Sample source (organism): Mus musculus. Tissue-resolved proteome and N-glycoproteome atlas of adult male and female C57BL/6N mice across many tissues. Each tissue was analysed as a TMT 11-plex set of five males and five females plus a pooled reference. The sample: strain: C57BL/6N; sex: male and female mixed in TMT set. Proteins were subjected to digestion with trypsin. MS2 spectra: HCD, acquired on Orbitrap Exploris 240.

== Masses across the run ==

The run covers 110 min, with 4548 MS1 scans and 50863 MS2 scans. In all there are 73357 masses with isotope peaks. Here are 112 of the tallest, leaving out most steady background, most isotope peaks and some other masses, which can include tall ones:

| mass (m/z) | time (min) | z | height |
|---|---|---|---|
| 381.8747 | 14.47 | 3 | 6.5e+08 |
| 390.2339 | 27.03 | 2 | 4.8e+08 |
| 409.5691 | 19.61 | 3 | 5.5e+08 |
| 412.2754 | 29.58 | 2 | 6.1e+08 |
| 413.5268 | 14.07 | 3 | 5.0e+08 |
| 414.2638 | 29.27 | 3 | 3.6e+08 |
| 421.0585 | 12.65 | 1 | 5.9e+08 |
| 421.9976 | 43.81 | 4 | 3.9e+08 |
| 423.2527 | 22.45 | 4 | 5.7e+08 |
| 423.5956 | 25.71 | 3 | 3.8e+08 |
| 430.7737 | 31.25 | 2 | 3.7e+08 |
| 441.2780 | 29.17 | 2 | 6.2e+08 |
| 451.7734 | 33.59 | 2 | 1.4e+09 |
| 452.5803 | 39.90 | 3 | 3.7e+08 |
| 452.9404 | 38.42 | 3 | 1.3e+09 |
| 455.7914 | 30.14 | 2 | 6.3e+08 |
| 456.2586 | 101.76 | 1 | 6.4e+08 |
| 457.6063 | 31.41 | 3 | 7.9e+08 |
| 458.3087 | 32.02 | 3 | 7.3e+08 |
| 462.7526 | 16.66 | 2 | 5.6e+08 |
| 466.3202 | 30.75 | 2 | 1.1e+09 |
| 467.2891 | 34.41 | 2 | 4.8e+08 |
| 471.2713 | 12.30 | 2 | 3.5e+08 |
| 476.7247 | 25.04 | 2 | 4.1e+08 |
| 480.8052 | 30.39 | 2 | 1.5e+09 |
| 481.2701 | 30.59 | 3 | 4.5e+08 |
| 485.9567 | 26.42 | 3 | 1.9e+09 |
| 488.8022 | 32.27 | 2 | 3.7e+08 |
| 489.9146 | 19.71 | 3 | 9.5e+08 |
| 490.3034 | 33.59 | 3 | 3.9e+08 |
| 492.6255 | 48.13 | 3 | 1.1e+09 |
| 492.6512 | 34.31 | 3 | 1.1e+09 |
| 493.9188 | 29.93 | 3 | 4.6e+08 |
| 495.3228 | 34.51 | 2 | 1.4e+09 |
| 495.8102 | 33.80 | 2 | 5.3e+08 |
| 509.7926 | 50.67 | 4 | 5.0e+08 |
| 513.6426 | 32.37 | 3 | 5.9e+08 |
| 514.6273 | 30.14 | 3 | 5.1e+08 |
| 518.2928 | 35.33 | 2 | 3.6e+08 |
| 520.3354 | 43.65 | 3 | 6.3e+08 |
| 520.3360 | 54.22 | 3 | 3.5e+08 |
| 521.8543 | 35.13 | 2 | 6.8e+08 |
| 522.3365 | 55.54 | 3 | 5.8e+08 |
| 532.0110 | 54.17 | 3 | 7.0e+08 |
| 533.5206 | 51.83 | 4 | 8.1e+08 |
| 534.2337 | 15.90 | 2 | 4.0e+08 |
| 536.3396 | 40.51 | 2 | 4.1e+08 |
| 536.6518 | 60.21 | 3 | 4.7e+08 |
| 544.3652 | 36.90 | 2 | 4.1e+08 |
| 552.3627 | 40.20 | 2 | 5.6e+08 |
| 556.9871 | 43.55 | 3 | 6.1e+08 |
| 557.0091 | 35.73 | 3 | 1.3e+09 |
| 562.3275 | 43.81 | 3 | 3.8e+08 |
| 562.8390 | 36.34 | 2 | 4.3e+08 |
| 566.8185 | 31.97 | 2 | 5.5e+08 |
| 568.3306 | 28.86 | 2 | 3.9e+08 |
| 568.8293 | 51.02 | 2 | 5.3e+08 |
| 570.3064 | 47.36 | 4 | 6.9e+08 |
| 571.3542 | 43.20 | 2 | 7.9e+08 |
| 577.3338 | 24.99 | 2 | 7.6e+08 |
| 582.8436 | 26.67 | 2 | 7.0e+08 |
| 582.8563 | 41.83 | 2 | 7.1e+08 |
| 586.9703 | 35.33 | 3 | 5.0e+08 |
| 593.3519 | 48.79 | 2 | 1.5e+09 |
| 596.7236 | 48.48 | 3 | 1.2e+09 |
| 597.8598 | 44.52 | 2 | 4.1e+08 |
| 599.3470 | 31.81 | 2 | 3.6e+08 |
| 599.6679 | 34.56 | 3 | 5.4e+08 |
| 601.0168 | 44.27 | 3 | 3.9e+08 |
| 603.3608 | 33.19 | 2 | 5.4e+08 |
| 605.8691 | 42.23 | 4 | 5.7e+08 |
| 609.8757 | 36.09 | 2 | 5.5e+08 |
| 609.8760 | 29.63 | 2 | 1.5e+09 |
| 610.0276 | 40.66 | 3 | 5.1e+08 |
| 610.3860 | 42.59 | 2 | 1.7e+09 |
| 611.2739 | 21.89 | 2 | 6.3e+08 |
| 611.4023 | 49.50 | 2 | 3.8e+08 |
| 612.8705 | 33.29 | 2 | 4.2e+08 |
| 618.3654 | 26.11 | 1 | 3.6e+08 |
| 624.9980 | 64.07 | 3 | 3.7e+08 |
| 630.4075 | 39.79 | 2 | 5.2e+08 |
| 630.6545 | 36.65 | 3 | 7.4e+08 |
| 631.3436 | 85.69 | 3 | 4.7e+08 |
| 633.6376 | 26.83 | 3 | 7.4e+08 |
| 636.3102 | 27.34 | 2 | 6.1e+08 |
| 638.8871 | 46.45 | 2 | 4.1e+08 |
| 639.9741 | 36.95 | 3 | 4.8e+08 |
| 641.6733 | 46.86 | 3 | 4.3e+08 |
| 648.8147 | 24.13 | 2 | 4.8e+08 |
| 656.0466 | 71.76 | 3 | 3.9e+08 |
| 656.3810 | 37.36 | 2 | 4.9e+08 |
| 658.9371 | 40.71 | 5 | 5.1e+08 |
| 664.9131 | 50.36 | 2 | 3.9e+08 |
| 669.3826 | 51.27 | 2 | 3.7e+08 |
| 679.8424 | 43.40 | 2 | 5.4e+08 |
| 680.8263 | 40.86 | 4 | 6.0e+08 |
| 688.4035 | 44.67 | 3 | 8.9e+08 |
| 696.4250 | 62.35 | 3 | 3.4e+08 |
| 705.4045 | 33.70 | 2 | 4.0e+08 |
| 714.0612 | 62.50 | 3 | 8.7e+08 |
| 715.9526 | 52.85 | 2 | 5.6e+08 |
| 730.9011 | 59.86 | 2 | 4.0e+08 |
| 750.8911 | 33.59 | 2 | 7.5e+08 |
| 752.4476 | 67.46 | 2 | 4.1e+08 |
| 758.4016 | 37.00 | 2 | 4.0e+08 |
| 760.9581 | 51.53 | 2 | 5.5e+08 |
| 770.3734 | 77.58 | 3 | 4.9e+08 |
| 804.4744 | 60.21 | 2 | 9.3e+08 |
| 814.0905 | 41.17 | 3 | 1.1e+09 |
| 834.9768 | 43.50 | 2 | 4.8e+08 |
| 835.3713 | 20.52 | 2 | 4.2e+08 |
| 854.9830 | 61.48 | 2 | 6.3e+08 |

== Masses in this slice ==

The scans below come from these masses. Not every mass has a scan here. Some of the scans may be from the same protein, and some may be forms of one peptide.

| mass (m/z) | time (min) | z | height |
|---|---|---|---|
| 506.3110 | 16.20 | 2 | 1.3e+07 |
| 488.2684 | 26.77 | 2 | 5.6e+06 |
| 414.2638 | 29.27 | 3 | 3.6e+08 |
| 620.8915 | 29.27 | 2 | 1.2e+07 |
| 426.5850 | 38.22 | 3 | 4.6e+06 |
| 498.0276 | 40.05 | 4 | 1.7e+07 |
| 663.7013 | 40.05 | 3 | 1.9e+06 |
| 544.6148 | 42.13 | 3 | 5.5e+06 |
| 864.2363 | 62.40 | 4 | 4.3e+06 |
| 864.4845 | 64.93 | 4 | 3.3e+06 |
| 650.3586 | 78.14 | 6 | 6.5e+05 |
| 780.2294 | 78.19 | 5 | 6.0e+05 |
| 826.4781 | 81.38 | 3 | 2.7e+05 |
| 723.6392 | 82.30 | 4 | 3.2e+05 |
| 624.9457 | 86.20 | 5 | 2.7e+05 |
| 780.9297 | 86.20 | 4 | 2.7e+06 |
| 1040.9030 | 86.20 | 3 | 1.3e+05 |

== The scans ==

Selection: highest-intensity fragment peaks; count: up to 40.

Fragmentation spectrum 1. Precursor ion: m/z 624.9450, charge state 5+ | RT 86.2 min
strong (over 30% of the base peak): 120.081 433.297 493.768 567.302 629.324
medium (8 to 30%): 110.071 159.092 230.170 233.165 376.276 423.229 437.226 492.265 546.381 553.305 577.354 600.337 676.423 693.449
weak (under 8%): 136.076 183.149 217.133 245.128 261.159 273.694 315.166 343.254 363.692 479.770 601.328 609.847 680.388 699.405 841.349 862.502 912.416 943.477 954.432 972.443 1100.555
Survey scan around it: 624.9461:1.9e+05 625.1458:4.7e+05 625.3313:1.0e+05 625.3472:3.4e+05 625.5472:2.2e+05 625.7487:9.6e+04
Explained peaks:
376.276,y1
433.297,y2
546.381,y3
273.694,y3^2
693.449,y4
492.265,b2
629.324,b3
315.166,b3^2
363.692,b4^2
437.226,b5^2
493.768,b6^2
567.302,b7^2
680.388,b9^2
676.423,y4-NH3
1100.555,b16-H2O^2
601.328,a3
217.133,int. PF-CO
233.165,int. FL-CO
245.128,int. PF
261.159,int. FL
110.071,Imm-H
120.081,Imm-F
230.170,cleaved tag
Potential peptides: {"(tmt)-FDHPFLFIIFEEHTQSPIFLGK(tmt)": "high, 99%"}
From: Alpha-1-antitrypsin 1-1 (Serpina1a, P07758)

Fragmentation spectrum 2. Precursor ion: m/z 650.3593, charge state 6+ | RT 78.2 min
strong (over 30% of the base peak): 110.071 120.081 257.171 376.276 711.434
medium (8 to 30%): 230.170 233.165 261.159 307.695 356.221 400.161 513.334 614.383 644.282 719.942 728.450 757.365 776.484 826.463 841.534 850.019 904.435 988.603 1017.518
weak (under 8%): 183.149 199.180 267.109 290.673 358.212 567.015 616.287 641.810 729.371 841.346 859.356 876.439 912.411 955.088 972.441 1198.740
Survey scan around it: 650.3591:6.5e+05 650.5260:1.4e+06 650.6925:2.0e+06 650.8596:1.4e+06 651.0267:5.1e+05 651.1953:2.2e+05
Explained peaks:
376.276,y1
513.334,y2
257.171,y2^2
614.383,y3
307.695,y3^2
711.434,y4
356.221,y4^2
826.463,y5
719.942,y9^2
776.484,y10^2
850.019,y11^2
567.015,y11^3
955.088,y13^2
400.161,b3
644.282,b5
757.365,b6
904.435,b7
1017.518,b8
616.287,a5
729.371,a6
876.439,a7
233.165,int. FL-CO
261.159,int. FL
267.109,int. EH
358.212,int. PFL
110.071,Imm-H
120.081,Imm-F
230.170,cleaved tag
Potential peptides: {"FDHPFLFIIFEEHTQSPIFLGK(tmt)VVDPTHK(tmt)": "high, 99%"}
From: Alpha-1-antitrypsin 1-1 (Serpina1a, P07758)

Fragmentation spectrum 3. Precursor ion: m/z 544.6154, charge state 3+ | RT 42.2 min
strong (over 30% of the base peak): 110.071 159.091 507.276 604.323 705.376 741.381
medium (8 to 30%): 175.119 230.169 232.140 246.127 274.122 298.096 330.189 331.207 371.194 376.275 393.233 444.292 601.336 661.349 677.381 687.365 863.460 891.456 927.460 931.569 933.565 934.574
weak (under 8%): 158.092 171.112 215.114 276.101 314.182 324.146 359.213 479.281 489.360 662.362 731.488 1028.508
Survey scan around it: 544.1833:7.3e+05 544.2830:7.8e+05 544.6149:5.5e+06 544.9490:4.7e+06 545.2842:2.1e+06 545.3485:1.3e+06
Explained peaks:
175.119,y1
232.140,y2
331.207,y3
444.292,y4
741.381,y6
371.194,y6^2
927.460,y7
393.233,b1
507.276,b2
604.323,b3
705.376,b4
891.456,b5
1028.508,b6
158.092,y1-NH3
215.114,y2-NH3
314.182,y3-NH3
687.365,b4-H2O
479.281,a2
677.381,a4
863.460,a5
246.127,int. C(cam)I-CO
274.122,int. C(cam)I
298.096,int. HC(cam)
324.146,int. WH
110.071,Imm-H
159.091,Imm-W
230.169,cleaved tag
Potential peptides: {"(tmt)-YNPTWHC(cam)IVGR": "high, 99%"}
From: Dynein light chain 1, cytoplasmic (Dynll1, P63168) (or a close relative)

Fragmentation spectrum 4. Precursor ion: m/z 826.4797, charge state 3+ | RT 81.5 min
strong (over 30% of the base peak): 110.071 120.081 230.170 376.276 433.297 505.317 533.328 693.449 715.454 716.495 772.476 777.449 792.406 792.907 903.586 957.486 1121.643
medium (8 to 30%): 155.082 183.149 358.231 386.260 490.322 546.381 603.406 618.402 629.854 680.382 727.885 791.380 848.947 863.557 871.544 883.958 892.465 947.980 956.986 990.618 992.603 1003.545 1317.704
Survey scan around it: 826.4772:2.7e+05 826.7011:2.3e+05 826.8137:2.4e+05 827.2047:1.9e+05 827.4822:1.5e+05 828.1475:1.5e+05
Relative to scan 1, the neutral mass is about 643.27 Da lighter. The peaks in common include scan 1's y1, y2, y3 and y4.
Explained peaks:
376.276,y1
433.297,y2
546.381,y3
693.449,y4
903.586,y6
990.618,y7
490.322,b2
603.406,b3
716.495,b4
863.557,b5
992.603,b6
1121.643,b7
629.854,b8^2
680.382,b9^2
110.071,Imm-H
120.081,Imm-F
230.170,cleaved tag
Potential peptides: {"(tmt)-LFIIFEEHTQSPIFLGK(tmt)": "high, 99%"}
From: Alpha-1-antitrypsin 1-1 (Serpina1a, P07758)

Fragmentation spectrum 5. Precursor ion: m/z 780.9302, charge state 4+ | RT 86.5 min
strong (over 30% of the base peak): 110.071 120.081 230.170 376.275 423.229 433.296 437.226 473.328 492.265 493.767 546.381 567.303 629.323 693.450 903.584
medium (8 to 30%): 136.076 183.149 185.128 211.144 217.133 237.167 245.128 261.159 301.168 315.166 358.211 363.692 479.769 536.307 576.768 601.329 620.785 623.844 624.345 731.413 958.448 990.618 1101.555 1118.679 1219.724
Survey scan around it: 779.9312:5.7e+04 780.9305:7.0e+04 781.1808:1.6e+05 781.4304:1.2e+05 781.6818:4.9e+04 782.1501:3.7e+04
The same neutral mass as scan 1, in a different charge state and at about the same time. Recurring here: scan 1's b4^2, b5^2, b6^2, b7^2, y1, y2, y3 and y4.
Explained peaks:
376.275,y1
433.296,y2
546.381,y3
693.450,y4
903.584,y6
990.618,y7
1118.679,y8
1219.724,y9
492.265,b2
629.323,b3
315.166,b3^2
363.692,b4^2
437.226,b5^2
493.767,b6^2
567.303,b7^2
623.844,b8^2
601.329,a3
183.149,int. PI-CO
211.144,int. PI
217.133,int. PF-CO
245.128,int. PF
261.159,int. FL
358.211,int. PFL
110.071,Imm-H
120.081,Imm-F
230.170,cleaved tag
624.345,b8^2 isotope
Potential peptides: {"(tmt)-FDHPFLFIIFEEHTQSPIFLGK(tmt)": "high, 99%"}
From: Alpha-1-antitrypsin 1-1 (Serpina1a, P07758)

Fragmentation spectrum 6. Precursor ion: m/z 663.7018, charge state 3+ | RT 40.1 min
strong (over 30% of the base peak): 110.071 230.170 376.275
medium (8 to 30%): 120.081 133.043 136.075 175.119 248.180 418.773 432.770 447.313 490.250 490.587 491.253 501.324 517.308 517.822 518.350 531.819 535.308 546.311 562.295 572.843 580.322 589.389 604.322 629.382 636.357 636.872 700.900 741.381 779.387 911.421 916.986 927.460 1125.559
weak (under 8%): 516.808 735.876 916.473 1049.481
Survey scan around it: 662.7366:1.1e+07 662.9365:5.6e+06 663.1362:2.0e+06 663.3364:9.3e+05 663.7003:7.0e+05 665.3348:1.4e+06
Compared with scan 3, this peptide measures about 357.26 Da heavier. The peaks in common include that scan's y1, y6 and y7.
Explained peaks:
175.119,y1
604.322,y5
741.381,y6
927.460,y7
1125.559,y9
432.770,b3^2
531.819,b5^2
110.071,Imm-H
133.043,Imm-C(cam)
136.075,Imm-Y
230.170,cleaved tag
Potential peptides: {"(tmt)-K(tmt)YNPTWHC(cam)IVGR": "fairly high, 90%"}
From: Dynein light chain 1, cytoplasmic (Dynll1, P63168) (or a close relative)

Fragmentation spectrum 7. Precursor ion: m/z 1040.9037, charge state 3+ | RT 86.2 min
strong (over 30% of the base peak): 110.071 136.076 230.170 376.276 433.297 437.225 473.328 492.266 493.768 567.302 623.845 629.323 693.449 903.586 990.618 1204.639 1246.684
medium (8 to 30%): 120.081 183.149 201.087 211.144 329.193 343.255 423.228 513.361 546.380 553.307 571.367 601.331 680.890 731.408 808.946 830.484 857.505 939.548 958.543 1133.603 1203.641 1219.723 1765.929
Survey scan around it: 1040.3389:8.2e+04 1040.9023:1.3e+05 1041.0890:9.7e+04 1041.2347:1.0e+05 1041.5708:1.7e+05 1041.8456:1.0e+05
The same neutral mass as scan 1, in a different charge state and at about the same time. The peaks in common include that scan's b3, b5^2, b6^2, b7^2, y1, y2, y3 and y4.
Explained peaks:
376.276,y1
433.297,y2
546.380,y3
693.449,y4
903.586,y6
990.618,y7
1219.723,y9
492.266,b2
629.323,b3
437.225,b5^2
493.768,b6^2
1133.603,b7
567.302,b7^2
1246.684,b8
623.845,b8^2
601.331,a3
183.149,int. PI-CO
211.144,int. PI
110.071,Imm-H
120.081,Imm-F
230.170,cleaved tag
Potential peptides: {"(tmt)-FDHPFLFIIFEEHTQSPIFLGK(tmt)": "high, 99%"}
From: Alpha-1-antitrypsin 1-1 (Serpina1a, P07758)

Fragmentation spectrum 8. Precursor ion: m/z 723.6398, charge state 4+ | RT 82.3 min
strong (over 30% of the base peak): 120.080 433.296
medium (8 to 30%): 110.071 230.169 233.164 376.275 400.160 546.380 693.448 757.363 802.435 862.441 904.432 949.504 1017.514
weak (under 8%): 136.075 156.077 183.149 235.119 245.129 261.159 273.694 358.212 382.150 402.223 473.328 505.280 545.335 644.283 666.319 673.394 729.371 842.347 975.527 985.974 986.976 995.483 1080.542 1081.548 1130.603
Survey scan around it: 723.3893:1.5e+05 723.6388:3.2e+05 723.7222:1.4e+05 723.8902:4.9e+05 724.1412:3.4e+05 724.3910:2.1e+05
Compared with scan 1, the neutral mass is about 229.16 Da lighter. Shared peaks include scan 1's y1, y2, y3, y3^2 and y4. Moved by the same mass: that scan's b3 to 400.160.
Explained peaks:
376.275,y1
433.296,y2
546.380,y3
273.694,y3^2
693.448,y4
400.160,b3
644.283,b5
757.363,b6
904.432,b7
1017.514,b8
1130.603,b9
382.150,b3-H2O
985.974,b16-H2O^2
729.371,a6
233.164,int. FL-CO
235.119,int. HP
245.129,int. PF
261.159,int. FL
358.212,int. PFL
505.280,int. PFLF
110.071,Imm-H
120.080,Imm-F
230.169,cleaved tag
Potential peptides: {"FDHPFLFIIFEEHTQSPIFLGK(tmt)": "fairly high, 90%"}
From: Alpha-1-antitrypsin 1-1 (Serpina1a, P07758)

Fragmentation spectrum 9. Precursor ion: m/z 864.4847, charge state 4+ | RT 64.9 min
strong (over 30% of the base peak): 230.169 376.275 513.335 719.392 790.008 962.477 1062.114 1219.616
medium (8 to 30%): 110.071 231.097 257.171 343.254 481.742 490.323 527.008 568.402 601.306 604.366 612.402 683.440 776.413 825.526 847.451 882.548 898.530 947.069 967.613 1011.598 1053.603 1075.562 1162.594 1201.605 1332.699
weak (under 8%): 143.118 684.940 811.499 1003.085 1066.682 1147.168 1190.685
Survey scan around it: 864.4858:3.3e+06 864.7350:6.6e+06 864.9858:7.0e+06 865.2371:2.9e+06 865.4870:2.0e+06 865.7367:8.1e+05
Explained peaks:
376.275,y1
513.335,y2
257.171,y2^2
612.402,y3
683.440,y4
811.499,y5
898.530,y6
684.940,y8^2
790.008,y10^2
527.008,y10^3
825.526,y11^2
882.548,y12^2
947.069,y13^2
1062.114,y15^2
1147.168,y17^2
1190.685,y18^2
343.254,b1
490.323,b2
604.366,b3
719.392,b4
776.413,b5
847.451,b6
962.477,b7
1075.562,b8
1162.594,b9
1219.616,b10
1332.699,b11
1003.085,y14-NH3^2
1053.603,y15-NH3^2
1201.605,b10-H2O
231.097,int. TE
568.402,int. PLK(tmt)
110.071,Imm-H
230.169,cleaved tag
Potential peptides: {"(tmt)-IFNN(deam)GADLSGITEENAPLK(tmt)LSQAVHK(tmt)": "high, 99%"}
From: Alpha-1-antitrypsin 1-1 (Serpina1a, P07758) (or a close relative)

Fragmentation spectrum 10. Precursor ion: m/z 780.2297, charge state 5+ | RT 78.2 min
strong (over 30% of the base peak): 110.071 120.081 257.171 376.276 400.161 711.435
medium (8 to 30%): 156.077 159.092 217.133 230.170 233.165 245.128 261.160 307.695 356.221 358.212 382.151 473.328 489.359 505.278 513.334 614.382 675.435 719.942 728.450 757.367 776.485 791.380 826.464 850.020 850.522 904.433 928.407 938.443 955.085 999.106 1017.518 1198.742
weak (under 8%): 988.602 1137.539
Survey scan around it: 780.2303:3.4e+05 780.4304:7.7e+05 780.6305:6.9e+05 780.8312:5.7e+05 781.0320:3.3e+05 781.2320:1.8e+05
Same neutral mass as scan 2, at another charge and at about the same time. The peaks in common include scan 2's y3^2, y4, y4^2, y5, y9^2, y10^2, y11^2 and y13^2.
Explained peaks:
376.276,y1
513.334,y2
257.171,y2^2
614.382,y3
307.695,y3^2
711.435,y4
356.221,y4^2
826.464,y5
719.942,y9^2
776.485,y10^2
850.020,y11^2
955.085,y13^2
400.161,b3
757.367,b6
904.433,b7
1017.518,b8
382.151,b3-H2O
217.133,int. PF-CO
233.165,int. FL-CO
245.128,int. PF
261.160,int. FL
358.212,int. PFL
505.278,int. PFLF
675.435,int. FLGK(tmt)
110.071,Imm-H
120.081,Imm-F
230.170,cleaved tag
850.522,y11^2 isotope
Potential peptides: {"FDHPFLFIIFEEHTQSPIFLGK(tmt)VVDPTHK(tmt)": "fairly high, 90%"}
From: Alpha-1-antitrypsin 1-1 (Serpina1a, P07758)

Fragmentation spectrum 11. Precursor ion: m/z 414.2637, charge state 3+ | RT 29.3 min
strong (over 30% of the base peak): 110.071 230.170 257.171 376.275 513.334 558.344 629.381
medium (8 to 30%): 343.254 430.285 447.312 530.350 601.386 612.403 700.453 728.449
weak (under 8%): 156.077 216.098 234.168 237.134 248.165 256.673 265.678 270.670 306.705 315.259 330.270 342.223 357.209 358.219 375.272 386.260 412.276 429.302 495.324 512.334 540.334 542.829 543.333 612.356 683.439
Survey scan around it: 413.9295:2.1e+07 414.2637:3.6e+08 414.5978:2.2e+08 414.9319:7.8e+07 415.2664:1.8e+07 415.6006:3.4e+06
Against scan 9, the neutral mass is about 2214.14 Da lighter. The peaks in common include that scan's b1, y1, y2, y2^2, y3 and y4.
Explained peaks:
376.275,y1
513.334,y2
257.171,y2^2
612.403,y3
306.705,y3^2
683.439,y4
342.223,y4^2
343.254,b1
430.285,b2
558.344,b3
629.381,b4
728.449,b5
495.324,y2-H2O
412.276,b2-H2O
540.334,b3-H2O
612.356,b4-NH3
315.259,a1
530.350,a3
601.386,a4
700.453,a5
216.098,int. SQ
237.134,int. VH
110.071,Imm-H
230.170,cleaved tag
Potential peptides: {"(tmt)-LSQAVHK(tmt)": "high, 99%"}
From: Alpha-1-antitrypsin 1-1 (Serpina1a, P07758) (or a close relative)

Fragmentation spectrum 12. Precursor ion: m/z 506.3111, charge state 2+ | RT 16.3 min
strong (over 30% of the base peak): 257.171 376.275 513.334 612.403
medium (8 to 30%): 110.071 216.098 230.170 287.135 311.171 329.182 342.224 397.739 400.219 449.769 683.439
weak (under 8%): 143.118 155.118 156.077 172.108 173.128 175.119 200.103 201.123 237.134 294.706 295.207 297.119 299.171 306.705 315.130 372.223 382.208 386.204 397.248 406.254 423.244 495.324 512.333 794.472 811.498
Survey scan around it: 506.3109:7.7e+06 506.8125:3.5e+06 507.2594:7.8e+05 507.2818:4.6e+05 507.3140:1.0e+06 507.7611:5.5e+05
Compared with scan 11, the neutral mass is about 229.16 Da lighter. Shared peaks include scan 11's y1, y2, y3, y4 and y4^2. Shifted by that mass: scan 11's b2 to 201.123, b3 to 329.182, b4 to 400.219.
Explained peaks:
376.275,y1
513.334,y2
612.403,y3
683.439,y4
342.224,y4^2
811.498,y5
406.254,y5^2
449.769,y6^2
201.123,b2
329.182,b3
400.219,b4
495.324,y2-H2O
794.472,y5-NH3
397.739,y5-NH3^2
311.171,b3-H2O
382.208,b4-H2O
173.128,a2
372.223,a4
172.108,int. QA-CO
200.103,int. QA
216.098,int. SQ
237.134,int. VH
287.135,int. SQA
299.171,int. QAV
386.204,int. SQAV
110.071,Imm-H
230.170,cleaved tag
Potential peptides: {"LSQAVHK(tmt)": "high, 99%"}
From: Alpha-1-antitrypsin 1-1 (Serpina1a, P07758) (or a close relative)

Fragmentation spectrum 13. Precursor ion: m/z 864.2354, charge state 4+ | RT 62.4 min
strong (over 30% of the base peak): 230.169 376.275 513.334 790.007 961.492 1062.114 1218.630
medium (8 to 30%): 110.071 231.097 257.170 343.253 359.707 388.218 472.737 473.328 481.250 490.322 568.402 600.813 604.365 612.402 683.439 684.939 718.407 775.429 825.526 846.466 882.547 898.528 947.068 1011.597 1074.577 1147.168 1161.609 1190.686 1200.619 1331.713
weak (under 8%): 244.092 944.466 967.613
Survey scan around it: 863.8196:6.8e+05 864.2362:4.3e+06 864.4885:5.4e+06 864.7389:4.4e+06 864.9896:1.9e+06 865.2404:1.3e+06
Compared with scan 9, the neutral mass is about 1.00 Da lighter. The peaks in common include scan 9's y8^2, y10^2, y11^2, y12^2, y13^2, y15^2, y17^2 and y18^2. Shifted by that mass: that scan's b4 to 718.407, b5 to 775.429, b6 to 846.466, b7 to 961.492, b8 to 1074.577.
Explained peaks:
376.275,y1
513.334,y2
257.170,y2^2
612.402,y3
683.439,y4
898.528,y6
684.939,y8^2
790.007,y10^2
825.526,y11^2
882.547,y12^2
947.068,y13^2
1062.114,y15^2
1147.168,y17^2
1190.686,y18^2
343.253,b1
490.322,b2
604.365,b3
718.407,b4
775.429,b5
846.466,b6
961.492,b7
1074.577,b8
1161.609,b9
1218.630,b10
1331.713,b11
944.466,b7-NH3
1200.619,b10-H2O
231.097,int. TE
244.092,int. EN
568.402,int. PLK(tmt)
110.071,Imm-H
230.169,cleaved tag
Potential peptides: {"(tmt)-IFNNGADLSGITEENAPLK(tmt)LSQAVHK(tmt)": "high, 99%"}
From: Alpha-1-antitrypsin 1-1 (Serpina1a, P07758) (or a close relative)

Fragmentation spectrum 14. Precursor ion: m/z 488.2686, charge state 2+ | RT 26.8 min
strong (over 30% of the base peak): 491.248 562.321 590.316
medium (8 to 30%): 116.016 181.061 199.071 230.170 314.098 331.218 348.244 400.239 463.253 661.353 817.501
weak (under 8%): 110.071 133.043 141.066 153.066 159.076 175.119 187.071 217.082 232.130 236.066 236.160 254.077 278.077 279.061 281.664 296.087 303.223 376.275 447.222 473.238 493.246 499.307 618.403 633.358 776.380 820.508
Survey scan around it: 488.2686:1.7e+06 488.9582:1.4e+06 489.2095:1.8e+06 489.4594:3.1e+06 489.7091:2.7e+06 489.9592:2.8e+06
Explained peaks: nothing assigned
Potential peptides: not identified

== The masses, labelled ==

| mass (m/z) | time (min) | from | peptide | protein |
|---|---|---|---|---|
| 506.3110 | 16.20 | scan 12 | LSQAVHK(tmt) | Serpina1a (or a close relative) |
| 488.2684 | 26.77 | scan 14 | unknown | - |
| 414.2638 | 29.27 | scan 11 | (tmt)-LSQAVHK(tmt) | Serpina1a (or a close relative) |
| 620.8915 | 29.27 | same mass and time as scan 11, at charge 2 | (tmt)-LSQAVHK(tmt) | Serpina1a (or a close relative) |
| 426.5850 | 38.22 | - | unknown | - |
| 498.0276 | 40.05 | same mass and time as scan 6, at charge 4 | (tmt)-K(tmt)YNPTWHC(cam)IVGR | Dynll1 (or a close relative) |
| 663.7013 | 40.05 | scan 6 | (tmt)-K(tmt)YNPTWHC(cam)IVGR | Dynll1 (or a close relative) |
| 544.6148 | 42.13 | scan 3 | (tmt)-YNPTWHC(cam)IVGR | Dynll1 (or a close relative) |
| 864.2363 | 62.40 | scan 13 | (tmt)-IFNNGADLSGITEENAPLK(tmt)LSQAVHK(tmt) | Serpina1a (or a close relative) |
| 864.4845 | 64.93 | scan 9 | (tmt)-IFNN(deam)GADLSGITEENAPLK(tmt)LSQAVHK(tmt) | Serpina1a (or a close relative) |
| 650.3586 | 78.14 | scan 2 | FDHPFLFIIFEEHTQSPIFLGK(tmt)VVDPTHK(tmt) | Serpina1a |
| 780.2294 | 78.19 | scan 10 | FDHPFLFIIFEEHTQSPIFLGK(tmt)VVDPTHK(tmt) | Serpina1a |
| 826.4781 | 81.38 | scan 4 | (tmt)-LFIIFEEHTQSPIFLGK(tmt) | Serpina1a |
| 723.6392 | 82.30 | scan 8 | FDHPFLFIIFEEHTQSPIFLGK(tmt) | Serpina1a |
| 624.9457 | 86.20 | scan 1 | (tmt)-FDHPFLFIIFEEHTQSPIFLGK(tmt) | Serpina1a |
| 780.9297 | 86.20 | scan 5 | (tmt)-FDHPFLFIIFEEHTQSPIFLGK(tmt) | Serpina1a |
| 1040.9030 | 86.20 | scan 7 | (tmt)-FDHPFLFIIFEEHTQSPIFLGK(tmt) | Serpina1a |

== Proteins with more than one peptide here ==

- Scans 1, 2, 4, 5, 7, 8, 9, 10, 11, 12 and 13: 5 peptides of Alpha-1-antitrypsin 1-1 (Serpina1a, P07758). These scans cover residues 329-354 and 385-413 of its 413 residues. 2 of the peptides could also come from a close relative.
- Scans 3 and 6: 2 peptides of Dynein light chain 1, cytoplasmic (Dynll1, P63168). These scans cover residues 49-60 of its 89 residues. Each could also come from a close relative.